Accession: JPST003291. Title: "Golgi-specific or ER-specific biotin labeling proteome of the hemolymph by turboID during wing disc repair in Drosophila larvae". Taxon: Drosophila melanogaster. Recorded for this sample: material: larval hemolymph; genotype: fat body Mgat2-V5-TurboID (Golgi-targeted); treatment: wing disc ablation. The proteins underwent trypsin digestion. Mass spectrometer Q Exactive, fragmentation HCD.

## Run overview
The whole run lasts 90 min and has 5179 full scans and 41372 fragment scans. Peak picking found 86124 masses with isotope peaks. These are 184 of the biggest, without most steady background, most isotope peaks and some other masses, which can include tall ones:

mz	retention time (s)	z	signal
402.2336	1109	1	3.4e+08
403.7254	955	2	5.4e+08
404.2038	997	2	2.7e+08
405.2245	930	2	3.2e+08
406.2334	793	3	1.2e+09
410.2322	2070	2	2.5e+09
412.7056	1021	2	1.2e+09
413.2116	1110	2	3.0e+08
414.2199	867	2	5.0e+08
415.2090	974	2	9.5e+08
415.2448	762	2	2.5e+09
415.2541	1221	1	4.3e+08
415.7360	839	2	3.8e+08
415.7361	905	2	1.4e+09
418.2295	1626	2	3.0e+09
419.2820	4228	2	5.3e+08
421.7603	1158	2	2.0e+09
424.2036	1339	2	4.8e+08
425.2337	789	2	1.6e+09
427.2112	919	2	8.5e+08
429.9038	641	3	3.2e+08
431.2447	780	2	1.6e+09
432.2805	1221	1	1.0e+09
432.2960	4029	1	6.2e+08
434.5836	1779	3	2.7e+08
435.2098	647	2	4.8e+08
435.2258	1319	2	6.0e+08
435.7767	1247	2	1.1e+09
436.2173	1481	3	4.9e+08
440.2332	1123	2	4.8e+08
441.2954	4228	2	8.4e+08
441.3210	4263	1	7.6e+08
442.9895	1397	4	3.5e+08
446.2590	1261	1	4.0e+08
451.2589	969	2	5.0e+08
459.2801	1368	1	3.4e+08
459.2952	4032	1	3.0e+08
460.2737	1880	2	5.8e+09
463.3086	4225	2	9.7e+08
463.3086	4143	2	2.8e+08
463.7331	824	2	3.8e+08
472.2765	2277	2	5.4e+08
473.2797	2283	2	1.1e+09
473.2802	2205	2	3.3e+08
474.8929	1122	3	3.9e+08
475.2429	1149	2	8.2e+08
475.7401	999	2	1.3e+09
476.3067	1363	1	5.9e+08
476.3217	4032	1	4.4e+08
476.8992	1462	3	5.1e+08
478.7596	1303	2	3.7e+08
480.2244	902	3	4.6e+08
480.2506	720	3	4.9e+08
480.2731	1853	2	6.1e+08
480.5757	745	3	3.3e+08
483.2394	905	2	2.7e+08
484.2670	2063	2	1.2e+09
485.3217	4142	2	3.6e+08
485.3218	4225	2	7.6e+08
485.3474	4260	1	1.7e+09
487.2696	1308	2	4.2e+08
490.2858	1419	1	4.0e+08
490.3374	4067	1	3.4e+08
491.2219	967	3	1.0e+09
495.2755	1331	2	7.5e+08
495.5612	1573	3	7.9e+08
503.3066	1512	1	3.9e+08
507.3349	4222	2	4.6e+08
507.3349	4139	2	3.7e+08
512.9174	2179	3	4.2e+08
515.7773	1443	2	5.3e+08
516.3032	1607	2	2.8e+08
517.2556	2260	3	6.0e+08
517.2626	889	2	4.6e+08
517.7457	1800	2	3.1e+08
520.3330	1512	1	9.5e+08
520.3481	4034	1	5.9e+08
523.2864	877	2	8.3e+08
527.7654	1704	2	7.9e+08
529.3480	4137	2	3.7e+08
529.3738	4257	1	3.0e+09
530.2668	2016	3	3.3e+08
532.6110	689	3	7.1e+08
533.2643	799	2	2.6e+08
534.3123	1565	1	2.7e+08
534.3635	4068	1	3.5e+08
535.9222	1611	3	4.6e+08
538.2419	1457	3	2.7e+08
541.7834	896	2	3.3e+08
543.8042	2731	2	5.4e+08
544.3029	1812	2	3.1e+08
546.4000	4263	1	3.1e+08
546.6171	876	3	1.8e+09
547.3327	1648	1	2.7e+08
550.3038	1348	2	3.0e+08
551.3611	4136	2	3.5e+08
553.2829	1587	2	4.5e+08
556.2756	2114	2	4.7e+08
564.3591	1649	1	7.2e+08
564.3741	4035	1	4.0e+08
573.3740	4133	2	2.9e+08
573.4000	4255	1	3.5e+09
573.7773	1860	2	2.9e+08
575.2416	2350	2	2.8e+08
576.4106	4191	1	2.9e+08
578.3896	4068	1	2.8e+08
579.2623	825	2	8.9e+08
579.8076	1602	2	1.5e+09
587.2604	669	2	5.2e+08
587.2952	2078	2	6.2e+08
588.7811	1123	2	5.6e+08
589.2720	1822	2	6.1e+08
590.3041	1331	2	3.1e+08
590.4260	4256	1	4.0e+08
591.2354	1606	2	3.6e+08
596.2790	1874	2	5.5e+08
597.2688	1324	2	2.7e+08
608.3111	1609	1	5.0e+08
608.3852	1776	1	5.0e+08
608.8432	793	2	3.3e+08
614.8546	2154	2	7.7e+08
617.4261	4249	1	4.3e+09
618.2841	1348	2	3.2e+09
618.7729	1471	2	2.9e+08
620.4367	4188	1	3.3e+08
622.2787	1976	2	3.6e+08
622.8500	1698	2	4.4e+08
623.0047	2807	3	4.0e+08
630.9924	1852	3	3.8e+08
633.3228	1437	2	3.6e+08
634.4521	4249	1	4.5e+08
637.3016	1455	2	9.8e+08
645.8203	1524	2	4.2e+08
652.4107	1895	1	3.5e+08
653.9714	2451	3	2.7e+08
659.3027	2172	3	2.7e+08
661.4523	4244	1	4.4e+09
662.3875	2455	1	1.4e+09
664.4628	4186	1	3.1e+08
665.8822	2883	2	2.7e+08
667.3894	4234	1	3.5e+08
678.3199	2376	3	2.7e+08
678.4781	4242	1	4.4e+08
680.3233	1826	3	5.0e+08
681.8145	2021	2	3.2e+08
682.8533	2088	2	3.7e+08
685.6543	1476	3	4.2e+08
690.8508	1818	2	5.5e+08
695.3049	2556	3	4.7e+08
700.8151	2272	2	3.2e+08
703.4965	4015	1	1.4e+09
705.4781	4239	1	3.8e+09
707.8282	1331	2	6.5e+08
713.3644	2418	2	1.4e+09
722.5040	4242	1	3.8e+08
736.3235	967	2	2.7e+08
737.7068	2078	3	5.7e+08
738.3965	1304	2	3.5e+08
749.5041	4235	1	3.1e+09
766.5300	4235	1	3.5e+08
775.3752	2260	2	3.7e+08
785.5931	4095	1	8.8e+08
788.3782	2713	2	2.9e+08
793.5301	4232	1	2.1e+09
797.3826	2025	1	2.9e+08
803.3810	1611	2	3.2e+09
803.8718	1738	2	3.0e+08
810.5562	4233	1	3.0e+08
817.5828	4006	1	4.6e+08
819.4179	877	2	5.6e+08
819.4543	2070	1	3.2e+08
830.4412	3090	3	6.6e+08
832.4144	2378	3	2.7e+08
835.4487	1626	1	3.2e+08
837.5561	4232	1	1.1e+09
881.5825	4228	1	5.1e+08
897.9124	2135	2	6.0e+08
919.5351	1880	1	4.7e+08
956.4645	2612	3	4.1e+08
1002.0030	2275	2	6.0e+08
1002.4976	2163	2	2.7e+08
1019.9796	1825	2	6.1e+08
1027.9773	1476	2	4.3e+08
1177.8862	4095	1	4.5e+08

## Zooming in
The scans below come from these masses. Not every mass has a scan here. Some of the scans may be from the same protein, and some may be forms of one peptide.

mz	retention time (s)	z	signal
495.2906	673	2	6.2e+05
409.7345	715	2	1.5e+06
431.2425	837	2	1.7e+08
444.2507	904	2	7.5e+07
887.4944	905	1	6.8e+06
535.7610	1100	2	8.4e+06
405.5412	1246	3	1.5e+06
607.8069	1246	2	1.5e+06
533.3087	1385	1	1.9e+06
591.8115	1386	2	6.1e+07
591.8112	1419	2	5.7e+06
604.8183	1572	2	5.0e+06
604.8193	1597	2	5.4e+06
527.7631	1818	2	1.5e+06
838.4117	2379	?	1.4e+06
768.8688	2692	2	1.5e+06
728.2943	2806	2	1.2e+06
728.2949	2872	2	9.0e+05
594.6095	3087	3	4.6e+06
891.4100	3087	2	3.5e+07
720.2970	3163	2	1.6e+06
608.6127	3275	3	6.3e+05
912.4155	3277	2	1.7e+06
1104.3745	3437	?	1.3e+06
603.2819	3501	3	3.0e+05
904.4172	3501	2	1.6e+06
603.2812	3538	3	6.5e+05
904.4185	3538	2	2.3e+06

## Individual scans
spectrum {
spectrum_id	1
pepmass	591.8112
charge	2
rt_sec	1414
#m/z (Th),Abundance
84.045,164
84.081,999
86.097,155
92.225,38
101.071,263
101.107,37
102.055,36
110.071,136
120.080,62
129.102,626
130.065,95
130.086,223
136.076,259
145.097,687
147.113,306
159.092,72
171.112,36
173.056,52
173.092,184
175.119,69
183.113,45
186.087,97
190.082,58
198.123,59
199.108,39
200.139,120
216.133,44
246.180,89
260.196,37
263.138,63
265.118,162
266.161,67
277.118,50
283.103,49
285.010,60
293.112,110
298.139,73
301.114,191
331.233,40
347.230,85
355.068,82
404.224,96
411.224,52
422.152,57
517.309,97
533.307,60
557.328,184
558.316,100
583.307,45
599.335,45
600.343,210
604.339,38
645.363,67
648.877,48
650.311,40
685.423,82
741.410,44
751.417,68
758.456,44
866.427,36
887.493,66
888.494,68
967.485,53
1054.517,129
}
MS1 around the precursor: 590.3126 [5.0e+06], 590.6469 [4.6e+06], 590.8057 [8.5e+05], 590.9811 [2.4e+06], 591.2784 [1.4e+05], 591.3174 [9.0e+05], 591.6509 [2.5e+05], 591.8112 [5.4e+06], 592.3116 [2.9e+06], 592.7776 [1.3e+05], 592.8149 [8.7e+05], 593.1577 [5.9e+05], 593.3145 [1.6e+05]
Hits:
#1 KSTDFAWTVK	99%
Marked peaks:
y1+ +K 147.113
y2+ +V 246.180
y3+ +T 347.230
y4+ +W 533.307
y5+ +A 604.339
y6+ +F 751.417
y8+ +TD 967.485
y9+ +S 1054.517
b2+ +KS 216.133
b6+ 650.311
y1-H2O+ 129.102
y1-NH3+ 130.086
b2-H2O+ 198.123
b2-NH3+ 199.108
a1+ 101.107
imm(K-NH3) 84.081
imm(F) 120.080
imm(W) 159.092

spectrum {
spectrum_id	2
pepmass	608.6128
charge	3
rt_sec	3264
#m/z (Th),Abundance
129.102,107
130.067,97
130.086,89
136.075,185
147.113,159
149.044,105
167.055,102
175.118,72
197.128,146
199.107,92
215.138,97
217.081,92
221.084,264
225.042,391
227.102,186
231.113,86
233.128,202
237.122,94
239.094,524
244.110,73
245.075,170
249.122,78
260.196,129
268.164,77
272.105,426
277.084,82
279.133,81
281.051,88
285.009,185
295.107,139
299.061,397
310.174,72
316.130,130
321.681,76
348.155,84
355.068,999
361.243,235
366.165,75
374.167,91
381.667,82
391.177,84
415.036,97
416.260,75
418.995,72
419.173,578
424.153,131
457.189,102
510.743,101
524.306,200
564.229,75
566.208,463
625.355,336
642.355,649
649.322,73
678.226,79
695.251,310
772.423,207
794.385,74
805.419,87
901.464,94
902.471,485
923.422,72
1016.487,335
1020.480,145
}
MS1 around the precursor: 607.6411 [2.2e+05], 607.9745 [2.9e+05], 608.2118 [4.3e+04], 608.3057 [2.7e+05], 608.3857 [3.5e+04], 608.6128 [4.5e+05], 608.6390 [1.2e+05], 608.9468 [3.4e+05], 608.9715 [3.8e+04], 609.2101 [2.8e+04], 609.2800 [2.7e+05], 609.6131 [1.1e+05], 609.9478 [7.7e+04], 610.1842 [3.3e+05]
Hits:
#1 [Delta:H(2)C(2)]-MNFM[Oxidation]EIDEFTYTLK	90%
Marked peaks:
y1+ +K 147.113
y2+ +L 260.196
y3+ +T 361.243
y4+ +Y 524.306
y5+ +T 625.355
y6+ +F 772.423
y7+ +E 901.464
y8+ +D 1016.487
b2+ +[Delta:H(2)C(2)]-MN 272.105
b3+ +F 419.173
b4+ +M[Oxidation] 566.208
b5+ +E 695.251
y1-H2O+ 129.102
y1-NH3+ 130.086
b5-NH3+ 678.226
a1+ 130.067
a2+ 244.110
a3+ 391.177
int TYT-H2O 348.155
int TYT 366.165
int FM[Oxidation]E 424.153
imm(Y) 136.075

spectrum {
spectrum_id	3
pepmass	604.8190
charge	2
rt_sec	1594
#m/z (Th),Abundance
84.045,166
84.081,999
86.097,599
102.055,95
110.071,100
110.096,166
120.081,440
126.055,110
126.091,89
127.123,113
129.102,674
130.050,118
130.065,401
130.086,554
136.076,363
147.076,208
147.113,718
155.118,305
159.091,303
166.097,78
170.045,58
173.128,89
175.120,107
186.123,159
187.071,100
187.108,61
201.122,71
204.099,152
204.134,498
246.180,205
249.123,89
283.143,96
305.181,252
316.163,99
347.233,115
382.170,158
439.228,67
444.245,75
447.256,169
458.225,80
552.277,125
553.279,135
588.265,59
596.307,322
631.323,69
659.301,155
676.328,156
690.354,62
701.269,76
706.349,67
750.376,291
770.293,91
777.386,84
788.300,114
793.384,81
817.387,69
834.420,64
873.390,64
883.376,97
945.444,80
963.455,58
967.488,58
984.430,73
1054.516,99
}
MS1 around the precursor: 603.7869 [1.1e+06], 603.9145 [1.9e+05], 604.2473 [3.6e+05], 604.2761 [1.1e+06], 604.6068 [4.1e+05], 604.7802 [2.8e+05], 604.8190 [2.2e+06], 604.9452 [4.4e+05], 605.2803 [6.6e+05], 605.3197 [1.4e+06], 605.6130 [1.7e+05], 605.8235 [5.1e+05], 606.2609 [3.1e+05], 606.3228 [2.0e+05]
Compared with scan 1, the neutral mass is about 26.02 Da heavier. Recurring here: scan 1's y1+, y2+, y8+ and y9+. Moved by the same mass: that scan's b6+ to 676.328.
Hits:
#1 [Delta:H(2)C(2)]-KSTDFAWTVK	90%
Marked peaks:
y1+ +K 147.113
y2+ +V 246.180
y8+ 967.488
y9+ +S 1054.516
b1+ +[Delta:H(2)C(2)]-K 155.118
b4+ +STD 458.225
b6+ +FA 676.328
b8+ +WT 963.455
y1-H2O+ 129.102
y1-NH3+ 130.086
b5-NH3+ 588.265
b6-NH3+ 659.301
b8-H2O+ 945.444
a1+ 127.123
precursor-NH3++ 596.307
imm(K-NH3) 84.081
imm(F) 120.081
imm(W) 159.091

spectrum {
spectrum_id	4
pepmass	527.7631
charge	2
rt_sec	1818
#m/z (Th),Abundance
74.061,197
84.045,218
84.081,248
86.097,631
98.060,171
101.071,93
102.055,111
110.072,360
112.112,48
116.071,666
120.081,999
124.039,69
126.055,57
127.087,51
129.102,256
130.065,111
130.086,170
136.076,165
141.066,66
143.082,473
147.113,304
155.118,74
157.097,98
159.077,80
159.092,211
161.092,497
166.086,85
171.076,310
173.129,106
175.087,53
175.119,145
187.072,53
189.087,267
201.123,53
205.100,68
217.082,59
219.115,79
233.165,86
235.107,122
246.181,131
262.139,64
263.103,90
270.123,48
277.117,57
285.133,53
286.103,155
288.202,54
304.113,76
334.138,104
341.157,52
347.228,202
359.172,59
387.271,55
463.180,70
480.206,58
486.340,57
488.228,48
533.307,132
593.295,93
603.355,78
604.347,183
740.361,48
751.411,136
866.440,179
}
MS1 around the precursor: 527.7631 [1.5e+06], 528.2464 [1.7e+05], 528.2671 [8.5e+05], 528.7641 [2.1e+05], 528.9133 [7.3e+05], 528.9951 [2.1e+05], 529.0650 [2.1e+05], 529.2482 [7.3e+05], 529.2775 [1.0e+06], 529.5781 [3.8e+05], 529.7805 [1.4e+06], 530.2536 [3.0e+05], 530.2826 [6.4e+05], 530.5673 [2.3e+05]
Against scan 1, this peptide measures about 128.10 Da lighter. Recurring here: scan 1's y1+, y2+, y3+, y4+, y5+ and y6+.
Hits:
#1 STDFAWTVK	99%
Marked peaks:
y1+ +K 147.113
y2+ +V 246.181
y3+ +T 347.228
y4+ +W 533.307
y5+ +A 604.347
y6+ +F 751.411
y7+ +D 866.440
b2+ +ST 189.087
b3+ +D 304.113
y1-H2O+ 129.102
y1-NH3+ 130.086
b2-H2O+ 171.076
b3-H2O+ 286.103
a2+ 161.092
int DFA 334.138
int AWT 359.172
imm(T) 74.061
imm(K-NH3) 84.081
imm(F) 120.081
imm(W) 159.092

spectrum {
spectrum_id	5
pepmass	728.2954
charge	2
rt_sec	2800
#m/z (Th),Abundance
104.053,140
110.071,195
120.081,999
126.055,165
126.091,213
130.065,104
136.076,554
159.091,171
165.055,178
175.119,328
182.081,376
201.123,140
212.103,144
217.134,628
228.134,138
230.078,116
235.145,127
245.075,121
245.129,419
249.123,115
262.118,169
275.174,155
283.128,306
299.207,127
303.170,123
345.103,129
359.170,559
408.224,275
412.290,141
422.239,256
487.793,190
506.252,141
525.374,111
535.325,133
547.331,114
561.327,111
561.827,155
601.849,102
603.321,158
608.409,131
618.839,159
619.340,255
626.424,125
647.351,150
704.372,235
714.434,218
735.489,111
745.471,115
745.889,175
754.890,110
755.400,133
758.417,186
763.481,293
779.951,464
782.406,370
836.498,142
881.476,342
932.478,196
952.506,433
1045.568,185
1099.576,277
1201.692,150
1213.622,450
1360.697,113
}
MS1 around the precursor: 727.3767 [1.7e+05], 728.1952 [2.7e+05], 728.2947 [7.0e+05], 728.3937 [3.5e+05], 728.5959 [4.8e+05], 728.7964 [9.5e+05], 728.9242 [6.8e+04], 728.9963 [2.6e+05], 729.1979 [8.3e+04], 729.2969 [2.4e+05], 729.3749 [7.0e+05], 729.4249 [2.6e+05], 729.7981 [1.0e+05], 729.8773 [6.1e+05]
Hits:
#1 MNFM[Oxidation]EIDEFTY	35%
Marked peaks:
y1+ +Y 182.081
y2+ +T 283.128
imm(M) 104.053
imm(F) 120.081
imm(Y) 136.076

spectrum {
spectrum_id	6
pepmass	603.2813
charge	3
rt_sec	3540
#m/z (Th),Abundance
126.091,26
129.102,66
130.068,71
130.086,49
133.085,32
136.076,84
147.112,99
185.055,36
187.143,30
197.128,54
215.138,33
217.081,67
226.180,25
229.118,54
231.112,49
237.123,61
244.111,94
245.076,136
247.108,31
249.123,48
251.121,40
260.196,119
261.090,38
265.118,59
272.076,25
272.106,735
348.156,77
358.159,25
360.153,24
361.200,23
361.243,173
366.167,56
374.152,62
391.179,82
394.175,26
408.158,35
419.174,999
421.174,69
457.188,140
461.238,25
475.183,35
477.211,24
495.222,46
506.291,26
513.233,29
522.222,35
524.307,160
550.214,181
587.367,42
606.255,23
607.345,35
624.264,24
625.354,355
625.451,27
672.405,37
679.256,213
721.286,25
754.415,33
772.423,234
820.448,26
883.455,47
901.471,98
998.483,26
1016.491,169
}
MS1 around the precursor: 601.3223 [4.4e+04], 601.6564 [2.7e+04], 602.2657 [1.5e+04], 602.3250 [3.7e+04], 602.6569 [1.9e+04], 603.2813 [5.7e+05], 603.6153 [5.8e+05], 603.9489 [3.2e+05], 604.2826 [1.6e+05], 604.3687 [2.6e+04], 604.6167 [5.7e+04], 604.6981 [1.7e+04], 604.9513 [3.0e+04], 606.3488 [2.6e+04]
Compared with scan 2, the neutral mass is about 15.99 Da lighter. Recurring here: scan 2's y1+, y2+, y3+, y4+, y5+, y6+, y7+ and y8+. Moved by the same mass: that scan's b4+ to 550.214, b5+ to 679.256.
Hits:
#1 [Delta:H(2)C(2)]-MNFMEIDEFTYTLK	90%
Marked peaks:
y1+ +K 147.112
y2+ +L 260.196
y3+ +T 361.243
y4+ +Y 524.307
y5+ +T 625.354
y6+ +F 772.423
y7+ +E 901.471
y8+ +D 1016.491
b2+ +[Delta:H(2)C(2)]-MN 272.106
b3+ +F 419.174
b4+ +M 550.214
b5+ +E 679.256
y1-H2O+ 129.102
y1-NH3+ 130.086
y4-H2O+ 506.291
y5-H2O+ 607.345
y6-H2O+ 754.415
y7-H2O+ 883.455
y8-H2O+ 998.483
a1+ 130.068
a2+ 244.111
a3+ 391.179
a4+ 522.222
int TL-CO 187.143
int TL-H2O 197.128
int TL 215.138
int DE-CO 217.081
int ID 229.118
int FT-H2O 231.112
int TY-CO 237.123
int DE 245.076
int TY-H2O 247.108
int FT 249.123
int ME 261.090
int TY 265.118
int TYT-H2O 348.156
int EID 358.159
int TYT 366.167
int FME 408.158
int FTYT 513.233
imm(Y) 136.076

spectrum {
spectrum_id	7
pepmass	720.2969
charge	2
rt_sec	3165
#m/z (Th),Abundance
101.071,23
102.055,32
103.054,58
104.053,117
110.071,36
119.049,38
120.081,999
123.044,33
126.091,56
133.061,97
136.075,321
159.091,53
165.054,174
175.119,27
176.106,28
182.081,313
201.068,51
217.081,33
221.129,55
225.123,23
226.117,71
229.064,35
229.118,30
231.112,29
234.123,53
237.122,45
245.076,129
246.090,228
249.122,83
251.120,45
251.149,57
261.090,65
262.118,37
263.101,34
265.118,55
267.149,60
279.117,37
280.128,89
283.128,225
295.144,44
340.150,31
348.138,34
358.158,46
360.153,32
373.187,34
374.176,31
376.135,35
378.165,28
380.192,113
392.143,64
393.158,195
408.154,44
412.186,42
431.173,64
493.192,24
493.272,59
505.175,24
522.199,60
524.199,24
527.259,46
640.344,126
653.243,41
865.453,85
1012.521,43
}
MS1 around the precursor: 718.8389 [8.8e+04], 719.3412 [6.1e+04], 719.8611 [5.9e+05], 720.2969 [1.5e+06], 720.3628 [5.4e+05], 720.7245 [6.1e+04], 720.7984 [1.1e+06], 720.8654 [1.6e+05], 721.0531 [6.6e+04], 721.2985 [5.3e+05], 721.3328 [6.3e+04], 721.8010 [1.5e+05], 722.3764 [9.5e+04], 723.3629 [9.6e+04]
Hits:
#1 MNFMEIDEFTY	99%
Marked peaks:
y1+ +Y 182.081
y2+ +T 283.128
b2+ +MN 246.090
b3+ +F 393.158
b4+ +M 524.199
b5+ +E 653.243
y2-H2O+ 265.118
y3-H2O+ 412.186
b2-NH3+ 229.064
b3-NH3+ 376.135
int DE-CO 217.081
int FT-CO 221.129
int ID 229.118
int FT-H2O 231.112
int NF-CO 234.123
int DE 245.076
int FT 249.122
int FM-CO 251.120
int ME 261.090
int NF 262.118
int FM 279.117
int EID-H2O 340.150
int EID 358.158
int EFT-H2O 360.153
int MEI 374.176
int EFT 378.165
int DEF 392.143
int DEFT 493.192
int NFME 522.199
imm(E) 102.055
imm(M) 104.053
imm(F) 120.081
imm(Y) 136.075

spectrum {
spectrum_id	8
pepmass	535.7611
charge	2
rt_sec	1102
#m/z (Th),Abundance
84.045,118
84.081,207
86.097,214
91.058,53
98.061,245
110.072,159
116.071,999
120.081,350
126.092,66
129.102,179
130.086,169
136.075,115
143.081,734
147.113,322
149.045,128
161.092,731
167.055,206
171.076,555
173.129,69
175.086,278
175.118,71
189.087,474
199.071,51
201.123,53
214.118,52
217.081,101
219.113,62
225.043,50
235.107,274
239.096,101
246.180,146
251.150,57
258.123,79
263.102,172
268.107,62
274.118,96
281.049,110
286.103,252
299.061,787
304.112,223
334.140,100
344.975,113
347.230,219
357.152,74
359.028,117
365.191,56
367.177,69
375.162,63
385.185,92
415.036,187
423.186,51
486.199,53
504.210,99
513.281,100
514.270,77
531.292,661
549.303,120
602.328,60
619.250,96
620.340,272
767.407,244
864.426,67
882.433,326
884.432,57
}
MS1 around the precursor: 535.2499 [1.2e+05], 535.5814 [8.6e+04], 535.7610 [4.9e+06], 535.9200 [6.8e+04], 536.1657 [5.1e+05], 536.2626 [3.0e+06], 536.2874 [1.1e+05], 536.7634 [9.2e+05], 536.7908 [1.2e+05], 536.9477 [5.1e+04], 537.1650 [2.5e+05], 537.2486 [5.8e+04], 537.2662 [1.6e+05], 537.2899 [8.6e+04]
Against scan 4, this peptide measures about 16.00 Da heavier. Recurring here: that scan's b2+, b3+, y1+, y2+ and y3+. Moved by the same mass: scan 4's y4+ to 549.303, y5+ to 620.340, y6+ to 767.407, y7+ to 882.433.
Hits:
#1 STDFAW[Oxidation]TVK	90%
Marked peaks:
y1+ +K 147.113
y2+ +V 246.180
y3+ +T 347.230
y4+ +W[Oxidation] 549.303
y5+ +A 620.340
y6+ +F 767.407
y7+ +D 882.433
b2+ +ST 189.087
b3+ +D 304.112
y1-H2O+ 129.102
y1-NH3+ 130.086
y4-H2O+ 531.292
y5-H2O+ 602.328
y7-H2O+ 864.426
b2-H2O+ 171.076
b3-H2O+ 286.103
b5-H2O+ 504.210
a2+ 161.092
int TV-CO 173.129
int TD-H2O 199.071
int TV 201.123
int TD 217.081
int FA 219.113
int DF-CO 235.107
int DF 263.102
int AW[Oxidation] 274.118
int DFA 334.140
imm(K-NH3) 84.081
imm(F) 120.081

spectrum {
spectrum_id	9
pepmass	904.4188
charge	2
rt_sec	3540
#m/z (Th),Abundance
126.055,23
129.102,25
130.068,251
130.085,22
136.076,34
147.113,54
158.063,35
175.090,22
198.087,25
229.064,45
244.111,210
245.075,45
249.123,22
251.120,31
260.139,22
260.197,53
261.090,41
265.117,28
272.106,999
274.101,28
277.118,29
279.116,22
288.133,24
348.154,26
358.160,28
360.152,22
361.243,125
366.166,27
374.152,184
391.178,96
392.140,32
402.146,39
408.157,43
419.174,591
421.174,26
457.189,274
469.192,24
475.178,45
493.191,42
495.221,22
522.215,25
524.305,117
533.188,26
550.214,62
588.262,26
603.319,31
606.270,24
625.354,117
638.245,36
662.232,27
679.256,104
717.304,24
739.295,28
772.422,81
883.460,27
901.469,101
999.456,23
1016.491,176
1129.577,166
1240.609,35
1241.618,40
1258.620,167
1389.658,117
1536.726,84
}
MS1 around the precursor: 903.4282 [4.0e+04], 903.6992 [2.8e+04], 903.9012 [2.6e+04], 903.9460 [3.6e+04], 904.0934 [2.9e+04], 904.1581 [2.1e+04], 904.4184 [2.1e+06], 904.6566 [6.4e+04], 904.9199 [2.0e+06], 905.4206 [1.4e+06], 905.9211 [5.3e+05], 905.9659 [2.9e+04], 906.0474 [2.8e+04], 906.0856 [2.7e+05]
Same neutral mass as scan 6, in a different charge state and at about the same time. The peaks in common include that scan's y1+, y2+, y3+, y4+, y5+, y6+, y7+ and y8+.
Hits:
#1 [Delta:H(2)C(2)]-MNFMEIDEFTYTLK	85%
Marked peaks:
y1+ +K 147.113
y2+ +L 260.197
y3+ +T 361.243
y4+ +Y 524.305
y5+ +T 625.354
y6+ +F 772.422
y7+ +E 901.469
y8+ +D 1016.491
y9+ +I 1129.577
y10+ +E 1258.620
y11+ +M 1389.658
y12+ +F 1536.726
b1+ +[Delta:H(2)C(2)]-M 158.063
b2+ +N 272.106
b3+ +F 419.174
b4+ +M 550.214
b5+ +E 679.256
y1-H2O+ 129.102
y1-NH3+ 130.085
y7-H2O+ 883.460
y8-NH3+ 999.456
y10-H2O+ 1240.609
b3-NH3+ 402.146
b4-NH3+ 533.188
b5-NH3+ 662.232
a1+ 130.068
a2+ 244.111
a3+ 391.178
a4+ 522.215
int DE 245.075
int FT 249.123
int FM-CO 251.120
int ME 261.090
int TY 265.117
int EF 277.118
int FM 279.116
int TYT-H2O 348.154
int EID 358.160
int TYT 366.166
int FME 408.157
int DEFT 493.191
imm(Y) 136.076
y10-H2O+ M+1 1241.618

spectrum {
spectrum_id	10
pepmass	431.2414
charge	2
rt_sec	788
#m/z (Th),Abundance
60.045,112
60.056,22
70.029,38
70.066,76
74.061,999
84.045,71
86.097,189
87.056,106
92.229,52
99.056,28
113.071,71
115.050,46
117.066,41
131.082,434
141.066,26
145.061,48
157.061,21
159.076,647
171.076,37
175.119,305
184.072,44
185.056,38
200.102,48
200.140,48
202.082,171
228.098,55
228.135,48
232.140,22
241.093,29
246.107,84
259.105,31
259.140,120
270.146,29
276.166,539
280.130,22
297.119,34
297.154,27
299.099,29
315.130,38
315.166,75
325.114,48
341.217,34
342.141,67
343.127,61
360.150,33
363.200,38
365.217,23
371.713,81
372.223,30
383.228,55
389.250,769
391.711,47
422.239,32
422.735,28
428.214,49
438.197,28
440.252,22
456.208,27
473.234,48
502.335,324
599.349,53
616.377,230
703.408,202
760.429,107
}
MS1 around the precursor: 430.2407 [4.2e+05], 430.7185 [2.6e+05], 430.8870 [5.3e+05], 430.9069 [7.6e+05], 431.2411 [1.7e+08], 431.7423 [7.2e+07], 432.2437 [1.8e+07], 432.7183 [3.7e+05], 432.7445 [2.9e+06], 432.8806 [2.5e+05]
Hits:
#1 TGSNLITR	99%
Marked peaks:
y1+ +R 175.119
y2+ +T 276.166
y3+ +I 389.250
y4+ +L 502.335
y5+ +N 616.377
y6+ +S 703.408
y7+ +G 760.429
b2+ +TG 159.076
b3+ +S 246.107
b4+ +N 360.150
b5+ +L 473.234
y2-NH3+ 259.140
y3-NH3+ 372.223
y5-NH3+ 599.349
y7-H2O++ 371.713
b2-H2O+ 141.066
b3-H2O+ 228.098
b4-H2O+ 342.141
b4-NH3+ 343.127
b5-NH3+ 456.208
a1+ 74.061
a2+ 131.082
precursor-H2O++ 422.239
int GS-CO 117.066
int GS 145.061
int SN-H2O 184.072
int NL-CO 200.140
int SN 202.082
int NL 228.135
int GSN-H2O 241.093
int GSN 259.105
int SNL-H2O 297.154
int SNL 315.166
int NLI 341.217
imm(S) 60.045
imm(L/I) 86.097
imm(N) 87.056

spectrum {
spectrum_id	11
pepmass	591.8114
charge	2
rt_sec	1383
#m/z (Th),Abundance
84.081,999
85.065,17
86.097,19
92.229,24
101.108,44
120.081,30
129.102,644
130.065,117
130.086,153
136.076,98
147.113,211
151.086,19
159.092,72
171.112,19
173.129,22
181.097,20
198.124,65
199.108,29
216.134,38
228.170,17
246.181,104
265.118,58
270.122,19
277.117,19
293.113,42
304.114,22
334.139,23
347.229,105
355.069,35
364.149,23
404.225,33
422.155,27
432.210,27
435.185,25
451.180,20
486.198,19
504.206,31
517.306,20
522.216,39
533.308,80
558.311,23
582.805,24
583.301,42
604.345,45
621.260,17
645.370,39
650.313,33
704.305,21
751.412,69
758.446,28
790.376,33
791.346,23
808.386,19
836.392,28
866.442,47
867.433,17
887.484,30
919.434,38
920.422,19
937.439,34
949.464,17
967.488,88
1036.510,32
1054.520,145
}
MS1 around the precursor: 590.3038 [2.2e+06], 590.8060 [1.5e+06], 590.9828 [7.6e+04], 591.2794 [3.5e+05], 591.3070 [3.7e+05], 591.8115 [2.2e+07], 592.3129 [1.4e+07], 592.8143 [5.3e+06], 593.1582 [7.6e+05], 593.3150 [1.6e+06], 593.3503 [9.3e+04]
The same precursor as scan 1. The peaks in common include scan 1's y1+, y2+, y3+, y4+, y5+, y6+, y8+ and y9+.
Hits:
#1 KSTDFAWTVK	99%
Marked peaks:
y1+ +K 147.113
y2+ +V 246.181
y3+ +T 347.229
y4+ +W 533.308
y5+ +A 604.345
y6+ +F 751.412
y7+ +D 866.442
y8+ +T 967.488
y9+ +S 1054.520
b2+ +KS 216.134
b4+ +TD 432.210
b6+ +FA 650.313
b7+ +W 836.392
b8+ +T 937.439
b9+ +V 1036.510
y1-H2O+ 129.102
y1-NH3+ 130.086
y2-H2O+ 228.170
b2-H2O+ 198.124
b2-NH3+ 199.108
b8-H2O+ 919.434
b8-NH3+ 920.422
a1+ 101.108
precursor-H2O++ 582.805
precursor-NH3++ 583.301
int STD 304.114
int DFA 334.139
int TDF 364.149
int TDFA 435.185
int STDF 451.180
imm(K-NH3) 84.081
imm(F) 120.081
imm(W) 159.092
Further peaks fit a co-eluting peptide: YEELQITAGR, charge 2, m/z 590.31; its peaks: b2+ 293.113, y4+ 404.225, b3+ 422.155, y5+ 517.306, y6+ 645.370, y7+ 758.446

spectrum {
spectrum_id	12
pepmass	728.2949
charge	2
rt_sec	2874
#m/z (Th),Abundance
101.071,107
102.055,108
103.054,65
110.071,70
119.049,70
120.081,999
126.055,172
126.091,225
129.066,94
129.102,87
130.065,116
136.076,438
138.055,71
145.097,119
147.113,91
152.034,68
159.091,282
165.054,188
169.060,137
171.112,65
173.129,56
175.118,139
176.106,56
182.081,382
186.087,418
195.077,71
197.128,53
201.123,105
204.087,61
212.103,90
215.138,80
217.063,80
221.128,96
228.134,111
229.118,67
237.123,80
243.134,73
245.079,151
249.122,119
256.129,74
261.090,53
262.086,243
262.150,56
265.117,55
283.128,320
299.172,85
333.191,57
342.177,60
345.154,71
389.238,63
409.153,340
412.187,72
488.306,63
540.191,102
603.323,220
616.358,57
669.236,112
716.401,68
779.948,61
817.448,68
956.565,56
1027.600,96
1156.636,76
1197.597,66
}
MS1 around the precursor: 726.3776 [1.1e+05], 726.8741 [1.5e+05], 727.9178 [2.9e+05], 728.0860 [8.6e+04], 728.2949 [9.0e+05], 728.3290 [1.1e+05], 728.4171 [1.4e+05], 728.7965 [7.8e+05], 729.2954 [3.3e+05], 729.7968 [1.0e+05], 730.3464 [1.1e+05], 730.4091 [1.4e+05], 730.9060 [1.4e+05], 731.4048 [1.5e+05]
Compared with scan 7, the neutral mass is about 16.00 Da heavier. Shared peaks include scan 7's y1+ and y2+. Shifted by that mass: that scan's b2+ to 262.086, b3+ to 409.153, b4+ to 540.191, b5+ to 669.236.
Hits:
#1 M[Oxidation]NFMEIDEFTY	99%
Marked peaks:
y1+ +Y 182.081
y2+ +T 283.128
b2+ +M[Oxidation]N 262.086
b3+ +F 409.153
b4+ +M 540.191
b5+ +E 669.236
y2-H2O+ 265.117
y3-H2O+ 412.187
b3-CH4SO+ 345.154
imm(E) 102.055
imm(F) 120.081
imm(Y) 136.076

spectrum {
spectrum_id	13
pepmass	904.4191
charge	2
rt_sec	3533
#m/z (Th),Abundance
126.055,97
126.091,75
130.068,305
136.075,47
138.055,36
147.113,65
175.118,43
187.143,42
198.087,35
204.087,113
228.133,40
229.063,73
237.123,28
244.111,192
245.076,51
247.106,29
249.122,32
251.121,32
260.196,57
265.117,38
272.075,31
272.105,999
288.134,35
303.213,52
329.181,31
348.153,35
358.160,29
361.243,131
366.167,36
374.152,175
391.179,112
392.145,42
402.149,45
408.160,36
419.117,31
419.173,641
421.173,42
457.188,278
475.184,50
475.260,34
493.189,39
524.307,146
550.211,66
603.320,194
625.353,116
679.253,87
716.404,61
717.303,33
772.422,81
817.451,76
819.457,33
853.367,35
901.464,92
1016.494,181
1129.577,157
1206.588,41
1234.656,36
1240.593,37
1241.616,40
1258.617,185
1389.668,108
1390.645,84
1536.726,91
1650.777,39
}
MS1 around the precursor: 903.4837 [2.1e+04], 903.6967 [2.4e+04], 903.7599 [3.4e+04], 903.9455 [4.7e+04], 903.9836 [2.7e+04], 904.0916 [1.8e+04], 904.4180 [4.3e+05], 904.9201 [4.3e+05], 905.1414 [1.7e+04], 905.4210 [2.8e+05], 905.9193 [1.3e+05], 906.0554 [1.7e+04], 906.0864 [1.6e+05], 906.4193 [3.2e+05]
The same precursor as scan 9 and at about the same time. Recurring here: scan 9's y5+, y6+, y7+, y8+, y9+, y10+, y11+ and y12+.
Hits:
#1 [Delta:H(2)C(2)]-MNFMEIDEFTYTLK	85%
Marked peaks:
y1+ +K 147.113
y2+ +L 260.196
y3+ +T 361.243
y4+ +Y 524.307
y5+ +T 625.353
y6+ +F 772.422
y7+ +E 901.464
y8+ +D 1016.494
y9+ +I 1129.577
y10+ +E 1258.617
y11+ +M 1389.668
y12+ +F 1536.726
y13+ +N 1650.777
b2+ +[Delta:H(2)C(2)]-MN 272.105
b3+ +F 419.173
b4+ +M 550.211
b5+ +E 679.253
b3-NH3+ 402.149
a1+ 130.068
a2+ 244.111
a3+ 391.179
int TY-CO 237.123
int DE 245.076
int TY-H2O 247.106
int FT 249.122
int TY 265.117
int TYT-H2O 348.153
int EID 358.160
int TYT 366.167
int DEF 392.145
int FME 408.160
int DEFT 493.189
imm(Y) 136.075

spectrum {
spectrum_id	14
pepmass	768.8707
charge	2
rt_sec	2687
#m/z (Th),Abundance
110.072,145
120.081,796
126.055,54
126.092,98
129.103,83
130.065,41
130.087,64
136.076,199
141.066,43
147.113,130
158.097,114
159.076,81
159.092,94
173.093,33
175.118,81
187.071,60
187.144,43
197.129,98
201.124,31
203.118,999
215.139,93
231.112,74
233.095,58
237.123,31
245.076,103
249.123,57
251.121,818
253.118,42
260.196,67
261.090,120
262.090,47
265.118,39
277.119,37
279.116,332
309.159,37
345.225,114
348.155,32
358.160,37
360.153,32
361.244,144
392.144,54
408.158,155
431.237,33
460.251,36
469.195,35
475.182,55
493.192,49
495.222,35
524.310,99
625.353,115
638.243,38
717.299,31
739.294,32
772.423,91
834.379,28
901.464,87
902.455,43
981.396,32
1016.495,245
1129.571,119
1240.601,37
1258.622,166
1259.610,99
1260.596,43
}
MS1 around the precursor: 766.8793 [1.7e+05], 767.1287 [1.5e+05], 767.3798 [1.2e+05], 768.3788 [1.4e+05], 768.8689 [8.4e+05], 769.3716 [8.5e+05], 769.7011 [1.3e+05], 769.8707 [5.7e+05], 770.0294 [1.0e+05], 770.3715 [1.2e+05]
Relative to scan 6, this peptide measures about 271.10 Da lighter. Recurring here: that scan's y1+, y2+, y3+, y4+, y5+, y6+, y7+ and y8+. Moved by the same mass: that scan's b4+ to 279.116 (b2+ here), b5+ to 408.158 (b3+ here).
Hits:
#1 FMEIDEFTYTLK	99%
Marked peaks:
y1+ +K 147.113
y2+ +L 260.196
y3+ +T 361.244
y4+ +Y 524.310
y5+ +T 625.353
y6+ +F 772.423
y7+ +E 901.464
y8+ +D 1016.495
y9+ +I 1129.571
y10+ +E 1258.622
b2+ +FM 279.116
b3+ +E 408.158
y1-H2O+ 129.103
y1-NH3+ 130.087
y10-H2O+ 1240.601
a2+ 251.121
int TL-CO 187.144
int TL-H2O 197.129
int TL 215.139
int FT-H2O 231.112
int ME-CO 233.095
int TY-CO 237.123
int DE 245.076
int FT 249.123
int ME 261.090
int TY 265.118
int EF 277.119
int EID 358.160
int DEF 392.144
int DEFT 493.192
imm(F) 120.081
imm(Y) 136.076

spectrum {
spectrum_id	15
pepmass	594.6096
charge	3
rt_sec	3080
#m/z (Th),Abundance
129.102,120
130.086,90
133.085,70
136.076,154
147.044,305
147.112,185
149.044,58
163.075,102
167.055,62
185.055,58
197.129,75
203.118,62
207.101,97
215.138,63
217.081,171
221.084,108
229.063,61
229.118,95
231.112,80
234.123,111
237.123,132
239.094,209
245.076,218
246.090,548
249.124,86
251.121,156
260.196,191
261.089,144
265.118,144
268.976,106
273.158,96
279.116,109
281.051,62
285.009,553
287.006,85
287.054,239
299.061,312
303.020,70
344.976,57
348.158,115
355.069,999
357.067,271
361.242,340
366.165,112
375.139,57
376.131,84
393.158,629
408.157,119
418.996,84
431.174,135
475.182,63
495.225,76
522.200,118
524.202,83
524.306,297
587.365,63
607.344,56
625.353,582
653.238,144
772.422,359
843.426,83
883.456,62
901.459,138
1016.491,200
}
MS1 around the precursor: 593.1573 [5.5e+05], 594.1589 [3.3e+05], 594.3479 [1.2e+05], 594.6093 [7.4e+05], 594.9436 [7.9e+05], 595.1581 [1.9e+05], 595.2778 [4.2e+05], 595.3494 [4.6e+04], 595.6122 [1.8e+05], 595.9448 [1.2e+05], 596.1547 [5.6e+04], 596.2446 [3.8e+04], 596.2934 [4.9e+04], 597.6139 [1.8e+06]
Compared with scan 6, the neutral mass is about 26.02 Da lighter. Shared peaks include that scan's y1+, y2+, y3+, y4+, y5+, y6+, y7+ and y8+. Moved by the same mass: scan 6's b2+ to 246.090, b3+ to 393.158, b4+ to 524.202, b5+ to 653.238.
Hits:
#1 MNFMEIDEFTYTLK	99%
Marked peaks:
y1+ +K 147.112
y2+ +L 260.196
y3+ +T 361.242
y4+ +Y 524.306
y5+ +T 625.353
y6+ +F 772.422
y7+ +E 901.459
y8+ +D 1016.491
b2+ +MN 246.090
b3+ +F 393.158
b4+ +M 524.202
b5+ +E 653.238
y1-H2O+ 129.102
y1-NH3+ 130.086
y5-H2O+ 607.344
y7-H2O+ 883.456
b2-NH3+ 229.063
b3-NH3+ 376.131
int TYT 366.165
int FME 408.157
int NFME 522.200
imm(Y) 136.076

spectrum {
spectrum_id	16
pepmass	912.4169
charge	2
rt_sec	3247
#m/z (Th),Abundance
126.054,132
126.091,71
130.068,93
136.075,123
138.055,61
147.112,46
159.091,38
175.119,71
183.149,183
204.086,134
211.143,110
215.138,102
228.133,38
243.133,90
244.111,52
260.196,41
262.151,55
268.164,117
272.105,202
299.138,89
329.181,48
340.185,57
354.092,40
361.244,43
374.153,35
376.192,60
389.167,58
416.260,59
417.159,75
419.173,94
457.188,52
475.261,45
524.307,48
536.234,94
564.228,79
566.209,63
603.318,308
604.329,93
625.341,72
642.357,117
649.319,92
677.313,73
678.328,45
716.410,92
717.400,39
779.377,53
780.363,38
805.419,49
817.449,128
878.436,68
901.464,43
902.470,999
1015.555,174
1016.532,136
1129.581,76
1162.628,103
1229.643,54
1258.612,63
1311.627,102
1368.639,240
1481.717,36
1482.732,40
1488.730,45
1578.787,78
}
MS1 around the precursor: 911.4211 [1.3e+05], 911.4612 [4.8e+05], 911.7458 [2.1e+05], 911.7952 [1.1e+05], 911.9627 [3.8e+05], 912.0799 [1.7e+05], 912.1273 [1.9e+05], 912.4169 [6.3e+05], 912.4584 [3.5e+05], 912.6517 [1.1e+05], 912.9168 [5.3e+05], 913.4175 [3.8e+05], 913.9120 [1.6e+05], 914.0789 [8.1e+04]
The same neutral mass as scan 2, at another charge and at about the same time. Shared peaks include scan 2's b2+, b3+, b4+, y1+, y2+, y3+, y4+ and y7+.
Hits:
#1 [Delta:H(2)C(2)]-MNFM[Oxidation]EIDEFTYTLK	70%
Marked peaks:
y1+ +K 147.112
y2+ +L 260.196
y3+ +T 361.244
y4+ +Y 524.307
y7+ +EFT 901.464
y9+ +ID 1129.581
y10+ +E 1258.612
b2+ +[Delta:H(2)C(2)]-MN 272.105
b3+ +F 419.173
b4+ +M[Oxidation] 566.209
y12-CH4SO+ 1488.730
a1+ 130.068
a2+ 244.111
imm(Y) 136.075

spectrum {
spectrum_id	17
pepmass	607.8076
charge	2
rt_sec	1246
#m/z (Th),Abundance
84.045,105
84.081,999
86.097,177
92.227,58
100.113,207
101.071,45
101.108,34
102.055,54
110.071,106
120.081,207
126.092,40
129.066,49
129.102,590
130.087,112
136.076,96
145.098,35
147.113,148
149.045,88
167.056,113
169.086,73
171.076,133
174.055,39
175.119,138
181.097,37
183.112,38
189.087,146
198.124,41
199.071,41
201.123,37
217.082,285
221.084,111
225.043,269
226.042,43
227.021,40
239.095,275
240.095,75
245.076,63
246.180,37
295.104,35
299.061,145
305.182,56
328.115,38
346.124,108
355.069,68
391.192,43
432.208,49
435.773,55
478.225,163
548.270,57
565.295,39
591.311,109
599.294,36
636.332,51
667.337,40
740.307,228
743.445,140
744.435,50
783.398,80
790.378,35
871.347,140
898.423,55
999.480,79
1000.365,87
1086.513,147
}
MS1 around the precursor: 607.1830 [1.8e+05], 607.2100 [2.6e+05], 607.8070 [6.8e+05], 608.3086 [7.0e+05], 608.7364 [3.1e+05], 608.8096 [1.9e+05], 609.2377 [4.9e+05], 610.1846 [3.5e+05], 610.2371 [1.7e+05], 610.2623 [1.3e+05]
Relative to scan 11, this peptide measures about 31.99 Da heavier. Recurring here: scan 11's b4+, y1+ and y2+. Shifted by that mass: scan 11's y4+ to 565.295, y5+ to 636.332, y6+ to 783.398, y7+ to 898.423, y8+ to 999.480.
Hits:
#1 KSTDFAW[Dioxidation]TVK	90%
Marked peaks:
y1+ +K 147.113
y2+ +V 246.180
y4+ +W[Dioxidation]T 565.295
y5+ +A 636.332
y6+ +F 783.398
y7+ +D 898.423
y8+ +T 999.480
y9+ +S 1086.513
b4+ 432.208
y1-H2O+ 129.102
y1-NH3+ 130.087
y4-NH3+ 548.270
b2-H2O+ 198.124
a1+ 101.108
precursor-NH3++ 599.294
imm(K-NH3) 84.081
imm(F) 120.081

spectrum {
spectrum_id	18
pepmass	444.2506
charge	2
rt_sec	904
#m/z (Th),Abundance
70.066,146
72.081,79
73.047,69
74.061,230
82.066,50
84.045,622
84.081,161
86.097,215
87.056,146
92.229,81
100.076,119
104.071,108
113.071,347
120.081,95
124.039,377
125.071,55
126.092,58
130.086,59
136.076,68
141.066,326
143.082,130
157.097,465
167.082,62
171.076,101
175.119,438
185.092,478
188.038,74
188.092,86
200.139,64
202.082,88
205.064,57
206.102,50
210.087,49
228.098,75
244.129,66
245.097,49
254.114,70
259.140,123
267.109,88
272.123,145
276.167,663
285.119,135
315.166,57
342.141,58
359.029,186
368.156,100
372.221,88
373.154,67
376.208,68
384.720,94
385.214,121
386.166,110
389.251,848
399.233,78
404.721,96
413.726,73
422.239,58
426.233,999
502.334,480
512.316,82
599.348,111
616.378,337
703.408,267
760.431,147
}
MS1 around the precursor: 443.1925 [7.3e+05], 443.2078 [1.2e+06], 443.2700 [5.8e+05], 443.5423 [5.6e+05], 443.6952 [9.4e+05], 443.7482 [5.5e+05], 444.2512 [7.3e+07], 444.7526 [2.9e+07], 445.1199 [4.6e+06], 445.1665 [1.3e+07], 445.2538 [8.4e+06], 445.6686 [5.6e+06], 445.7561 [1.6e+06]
Compared with scan 10, the neutral mass is about 26.02 Da heavier. Recurring here: scan 10's y1+, y2+, y3+, y4+, y5+, y6+ and y7+. Shifted by that mass: that scan's b2+ to 185.092, b3+ to 272.123, b4+ to 386.166.
Hits:
#1 [Delta:H(2)C(2)]-TGSNLITR	90%
Marked peaks:
y1+ +R 175.119
y2+ +T 276.167
y3+ +I 389.251
y4+ +L 502.334
y5+ +N 616.378
y6+ +S 703.408
y7+ +G 760.431
b2+ +[Delta:H(2)C(2)]-TG 185.092
b3+ +S 272.123
b4+ +N 386.166
y2-NH3+ 259.140
y3-NH3+ 372.221
y5-NH3+ 599.348
b2-H2O+ 167.082
b3-H2O+ 254.114
b4-H2O+ 368.156
a1+ 100.076
a2+ 157.097
a3+ 244.129
int SN 202.082
int SNL 315.166
imm(T) 74.061
imm(L/I) 86.097
imm(N) 87.056

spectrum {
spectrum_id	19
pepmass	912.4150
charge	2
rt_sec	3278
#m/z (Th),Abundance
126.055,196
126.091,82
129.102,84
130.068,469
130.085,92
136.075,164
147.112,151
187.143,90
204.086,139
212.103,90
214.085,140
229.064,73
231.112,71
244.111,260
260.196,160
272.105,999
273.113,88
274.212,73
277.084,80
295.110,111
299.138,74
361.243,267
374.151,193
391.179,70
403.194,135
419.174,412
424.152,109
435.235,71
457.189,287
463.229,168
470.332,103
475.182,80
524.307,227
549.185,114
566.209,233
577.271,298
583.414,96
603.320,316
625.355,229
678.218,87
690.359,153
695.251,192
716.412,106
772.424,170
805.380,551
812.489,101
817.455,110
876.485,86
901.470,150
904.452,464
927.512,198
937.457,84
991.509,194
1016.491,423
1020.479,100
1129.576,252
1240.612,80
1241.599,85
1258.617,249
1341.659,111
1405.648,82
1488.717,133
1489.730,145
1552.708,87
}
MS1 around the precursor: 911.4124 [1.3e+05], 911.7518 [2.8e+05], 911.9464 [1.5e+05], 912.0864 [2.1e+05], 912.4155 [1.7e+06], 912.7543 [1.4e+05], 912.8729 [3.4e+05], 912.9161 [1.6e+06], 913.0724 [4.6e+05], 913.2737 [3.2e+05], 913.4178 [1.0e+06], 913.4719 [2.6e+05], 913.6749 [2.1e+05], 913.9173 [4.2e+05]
The same neutral mass as scan 2, in a different charge state and at about the same time. Shared peaks include scan 2's y1+, y2+, y3+, y4+, y5+, y6+, y7+ and y8+.
Hits:
#1 [Delta:H(2)C(2)]-MNFM[Oxidation]EIDEFTYTLK	85%
Marked peaks:
y1+ +K 147.112
y2+ +L 260.196
y3+ +T 361.243
y4+ +Y 524.307
y5+ +T 625.355
y6+ +F 772.424
y7+ +E 901.470
y8+ +D 1016.491
y9+ +I 1129.576
y10+ +E 1258.617
y11+ +M[Oxidation] 1405.648
y12+ +F 1552.708
b2+ +[Delta:H(2)C(2)]-MN 272.105
b3+ +F 419.174
b4+ +M[Oxidation] 566.209
b5+ +E 695.251
y1-H2O+ 129.102
y1-NH3+ 130.085
y10-H2O+ 1240.612
y10-NH3+ 1241.599
y11-CH4SO+ 1341.659
y12-CH4SO+ 1488.717
b4-NH3+ 549.185
b5-NH3+ 678.218
a1+ 130.068
a2+ 244.111
a3+ 391.179
int M[Oxidation]E 277.084
int FM[Oxidation] 295.110
int FM[Oxidation]E 424.152
imm(Y) 136.075
y12-CH4SO+ M+1 1489.730

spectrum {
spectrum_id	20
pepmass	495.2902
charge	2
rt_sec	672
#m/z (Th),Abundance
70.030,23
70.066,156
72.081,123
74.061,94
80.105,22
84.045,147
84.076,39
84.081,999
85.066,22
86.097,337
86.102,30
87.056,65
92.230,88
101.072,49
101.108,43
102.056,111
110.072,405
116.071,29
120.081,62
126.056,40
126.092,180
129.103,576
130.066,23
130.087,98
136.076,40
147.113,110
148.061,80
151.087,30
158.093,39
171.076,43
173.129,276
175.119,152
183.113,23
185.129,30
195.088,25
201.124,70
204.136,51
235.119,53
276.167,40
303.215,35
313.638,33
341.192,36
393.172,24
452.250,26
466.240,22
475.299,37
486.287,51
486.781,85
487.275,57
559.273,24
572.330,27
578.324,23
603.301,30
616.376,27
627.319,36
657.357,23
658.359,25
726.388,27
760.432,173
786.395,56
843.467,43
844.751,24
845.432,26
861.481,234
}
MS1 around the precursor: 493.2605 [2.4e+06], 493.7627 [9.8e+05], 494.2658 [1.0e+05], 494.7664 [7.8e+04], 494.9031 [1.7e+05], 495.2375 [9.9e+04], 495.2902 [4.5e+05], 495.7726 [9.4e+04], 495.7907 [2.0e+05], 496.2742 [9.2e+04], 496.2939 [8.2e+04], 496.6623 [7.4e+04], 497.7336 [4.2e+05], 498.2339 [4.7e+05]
Relative to scan 10, the neutral mass is about 128.10 Da heavier. Shared peaks include that scan's y1+, y2+, y5+ and y7+.
Hits:
#1 KTGSNLITR	85%
Marked peaks:
y1+ +R 175.119
y2+ +T 276.167
y5+ +NLI 616.376
y7+ +GS 760.432
y8+ +T 861.481
y1-NH3+ 158.093
y8-H2O+ 843.467
a1+ 101.108
precursor-H2O++ 486.287
precursor-NH3++ 486.781
imm(T) 74.061
imm(K-NH3) 84.081
imm(L/I) 86.097
imm(N) 87.056

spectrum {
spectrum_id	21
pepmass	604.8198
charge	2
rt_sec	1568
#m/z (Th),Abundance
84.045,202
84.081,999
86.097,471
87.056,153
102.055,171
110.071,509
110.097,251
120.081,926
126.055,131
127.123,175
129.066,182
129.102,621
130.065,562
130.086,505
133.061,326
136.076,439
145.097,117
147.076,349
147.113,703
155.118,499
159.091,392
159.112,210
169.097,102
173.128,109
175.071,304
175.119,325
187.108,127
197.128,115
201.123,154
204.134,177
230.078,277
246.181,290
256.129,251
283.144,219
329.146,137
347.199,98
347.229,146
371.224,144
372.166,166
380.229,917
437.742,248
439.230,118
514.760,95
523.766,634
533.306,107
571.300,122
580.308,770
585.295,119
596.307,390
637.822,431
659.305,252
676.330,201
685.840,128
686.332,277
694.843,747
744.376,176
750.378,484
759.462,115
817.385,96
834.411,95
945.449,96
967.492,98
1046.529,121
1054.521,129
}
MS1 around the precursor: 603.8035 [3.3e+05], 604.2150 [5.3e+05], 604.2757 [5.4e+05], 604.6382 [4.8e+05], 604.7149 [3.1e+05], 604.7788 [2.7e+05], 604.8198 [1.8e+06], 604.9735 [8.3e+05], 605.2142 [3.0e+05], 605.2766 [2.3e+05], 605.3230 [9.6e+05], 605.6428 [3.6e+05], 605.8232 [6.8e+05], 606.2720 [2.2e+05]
Same precursor as scan 3 and at about the same time. Recurring here: scan 3's b1+, b6+, y1+, y2+, y8+ and y9+.
Hits:
#1 [Delta:H(2)C(2)]-KSTDFAWTVK	85%
Marked peaks:
y1+ +K 147.113
y2+ +V 246.181
y3+ +T 347.229
y4+ +W 533.306
y8+ 967.492
y9+ +S 1054.521
b1+ +[Delta:H(2)C(2)]-K 155.118
b6+ 676.330
y1-H2O+ 129.102
y1-NH3+ 130.086
b6-NH3+ 659.305
b8-H2O+ 945.449
a1+ 127.123
precursor-NH3++ 596.307
imm(K-NH3) 84.081
imm(F) 120.081
imm(W) 159.091

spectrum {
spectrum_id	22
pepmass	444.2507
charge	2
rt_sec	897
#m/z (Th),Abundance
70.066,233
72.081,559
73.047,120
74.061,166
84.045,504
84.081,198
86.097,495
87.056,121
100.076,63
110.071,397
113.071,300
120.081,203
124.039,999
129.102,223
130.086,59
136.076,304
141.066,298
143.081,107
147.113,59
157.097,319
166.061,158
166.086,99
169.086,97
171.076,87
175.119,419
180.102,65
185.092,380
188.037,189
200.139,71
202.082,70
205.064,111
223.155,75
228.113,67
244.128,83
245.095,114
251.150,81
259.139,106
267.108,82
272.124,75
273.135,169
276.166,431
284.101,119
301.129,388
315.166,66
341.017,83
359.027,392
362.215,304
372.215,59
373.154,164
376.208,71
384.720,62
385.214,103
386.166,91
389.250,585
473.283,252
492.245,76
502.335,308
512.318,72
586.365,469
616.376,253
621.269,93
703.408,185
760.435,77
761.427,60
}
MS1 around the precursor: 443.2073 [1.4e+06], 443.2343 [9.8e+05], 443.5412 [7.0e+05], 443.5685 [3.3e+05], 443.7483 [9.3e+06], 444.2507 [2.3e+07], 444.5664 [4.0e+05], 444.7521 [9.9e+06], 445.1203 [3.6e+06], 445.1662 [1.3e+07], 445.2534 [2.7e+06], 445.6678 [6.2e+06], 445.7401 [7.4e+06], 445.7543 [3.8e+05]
The same precursor as scan 18 and at about the same time. The peaks in common include scan 18's b4+, y1+, y2+, y3+, y4+, y5+, y6+ and y7+.
Hits:
#1 [Delta:H(2)C(2)]-TGSNLITR	85%
Marked peaks:
y1+ +R 175.119
y2+ +T 276.166
y3+ +I 389.250
y4+ +L 502.335
y5+ +N 616.376
y6+ +S 703.408
y7+ +G 760.435
b2+ +[Delta:H(2)C(2)]-TG 185.092
b3+ +S 272.124
b4+ +N 386.166
y2-NH3+ 259.139
a1+ 100.076
a2+ 157.097
a3+ 244.128
int SNL 315.166
imm(T) 74.061
imm(L/I) 86.097
imm(N) 87.056

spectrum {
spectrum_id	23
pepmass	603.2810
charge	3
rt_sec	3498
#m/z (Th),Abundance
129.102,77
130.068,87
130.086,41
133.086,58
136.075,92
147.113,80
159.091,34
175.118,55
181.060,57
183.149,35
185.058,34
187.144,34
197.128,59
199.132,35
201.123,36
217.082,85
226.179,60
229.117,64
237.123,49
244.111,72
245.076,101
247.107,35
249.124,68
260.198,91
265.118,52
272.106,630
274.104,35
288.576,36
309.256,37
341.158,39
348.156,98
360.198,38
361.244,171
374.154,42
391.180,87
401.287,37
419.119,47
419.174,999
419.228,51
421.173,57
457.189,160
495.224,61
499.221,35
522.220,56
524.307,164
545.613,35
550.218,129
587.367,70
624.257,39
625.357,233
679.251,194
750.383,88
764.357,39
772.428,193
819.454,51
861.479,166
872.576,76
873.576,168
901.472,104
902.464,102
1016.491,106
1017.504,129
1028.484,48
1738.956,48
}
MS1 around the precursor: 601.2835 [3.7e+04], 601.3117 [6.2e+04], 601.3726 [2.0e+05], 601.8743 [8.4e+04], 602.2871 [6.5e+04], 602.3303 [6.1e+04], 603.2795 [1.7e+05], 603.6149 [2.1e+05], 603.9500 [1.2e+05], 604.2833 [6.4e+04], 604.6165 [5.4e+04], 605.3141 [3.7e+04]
Same precursor as scan 6. Shared peaks include that scan's y1+, y2+, y3+, y4+, y5+, y6+, y7+ and y8+.
Hits:
#1 [Delta:H(2)C(2)]-MNFMEIDEFTYTLK	90%
Marked peaks:
y1+ +K 147.113
y2+ +L 260.198
y3+ +T 361.244
y4+ +Y 524.307
y5+ +T 625.357
y6+ +F 772.428
y7+ +E 901.472
y8+ +D 1016.491
b2+ +[Delta:H(2)C(2)]-MN 272.106
b3+ +F 419.174
b4+ +M 550.218
b5+ +E 679.251
y1-H2O+ 129.102
y1-NH3+ 130.086
a1+ 130.068
a2+ 244.111
a3+ 391.180
a4+ 522.220
int ID-CO 201.123
int DE-CO 217.082
int ID 229.117
int TY-CO 237.123
int DE 245.076
int TY-H2O 247.107
int FT 249.124
int TY 265.118
imm(Y) 136.075

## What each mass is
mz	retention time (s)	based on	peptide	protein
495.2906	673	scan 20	KTGSNLITR	Lsp1alpha
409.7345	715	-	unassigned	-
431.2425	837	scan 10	TGSNLITR	Lsp1alpha
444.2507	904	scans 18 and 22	[Delta:H(2)C(2)]-TGSNLITR	Lsp1alpha
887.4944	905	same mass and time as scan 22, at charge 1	[Delta:H(2)C(2)]-TGSNLITR	Lsp1alpha
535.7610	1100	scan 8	STDFAW[Oxidation]TVK	Lsp1alpha
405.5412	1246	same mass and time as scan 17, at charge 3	KSTDFAW[Dioxidation]TVK	Lsp1alpha
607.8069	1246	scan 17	KSTDFAW[Dioxidation]TVK	Lsp1alpha
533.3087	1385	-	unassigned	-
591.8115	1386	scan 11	KSTDFAWTVK	Lsp1alpha
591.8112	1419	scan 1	KSTDFAWTVK	Lsp1alpha
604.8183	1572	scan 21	[Delta:H(2)C(2)]-KSTDFAWTVK	Lsp1alpha
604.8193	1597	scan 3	[Delta:H(2)C(2)]-KSTDFAWTVK	Lsp1alpha
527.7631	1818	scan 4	STDFAWTVK	Lsp1alpha
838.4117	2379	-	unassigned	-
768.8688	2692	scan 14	FMEIDEFTYTLK	Lsp1alpha
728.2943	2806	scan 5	MNFM[Oxidation]EIDEFTY (only a guess)	Lsp1alpha, if the peptide is right
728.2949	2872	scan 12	M[Oxidation]NFMEIDEFTY	Lsp1alpha
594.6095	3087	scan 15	MNFMEIDEFTYTLK	Lsp1alpha
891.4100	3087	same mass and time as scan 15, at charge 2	MNFMEIDEFTYTLK	Lsp1alpha
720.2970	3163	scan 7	MNFMEIDEFTY	Lsp1alpha
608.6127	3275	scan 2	[Delta:H(2)C(2)]-MNFM[Oxidation]EIDEFTYTLK	Lsp1alpha
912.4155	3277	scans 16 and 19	[Delta:H(2)C(2)]-MNFM[Oxidation]EIDEFTYTLK	Lsp1alpha
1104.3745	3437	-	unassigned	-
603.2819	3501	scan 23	[Delta:H(2)C(2)]-MNFMEIDEFTYTLK	Lsp1alpha
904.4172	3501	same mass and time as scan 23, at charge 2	[Delta:H(2)C(2)]-MNFMEIDEFTYTLK	Lsp1alpha
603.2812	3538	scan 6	[Delta:H(2)C(2)]-MNFMEIDEFTYTLK	Lsp1alpha
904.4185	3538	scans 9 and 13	[Delta:H(2)C(2)]-MNFMEIDEFTYTLK	Lsp1alpha

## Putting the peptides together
- Scans 1, 2, 3, 4, 6, 7, 8, 9, 10, 11, 12, 13, 14, 15, 17, 18, 19, 20, 21, 22 and 23: 7 peptides of Larval serum protein 1 alpha chain (Lsp1alpha, P11995). These scans cover residues 635-666 of its 816 residues. Scans 5 and 16 may belong here too.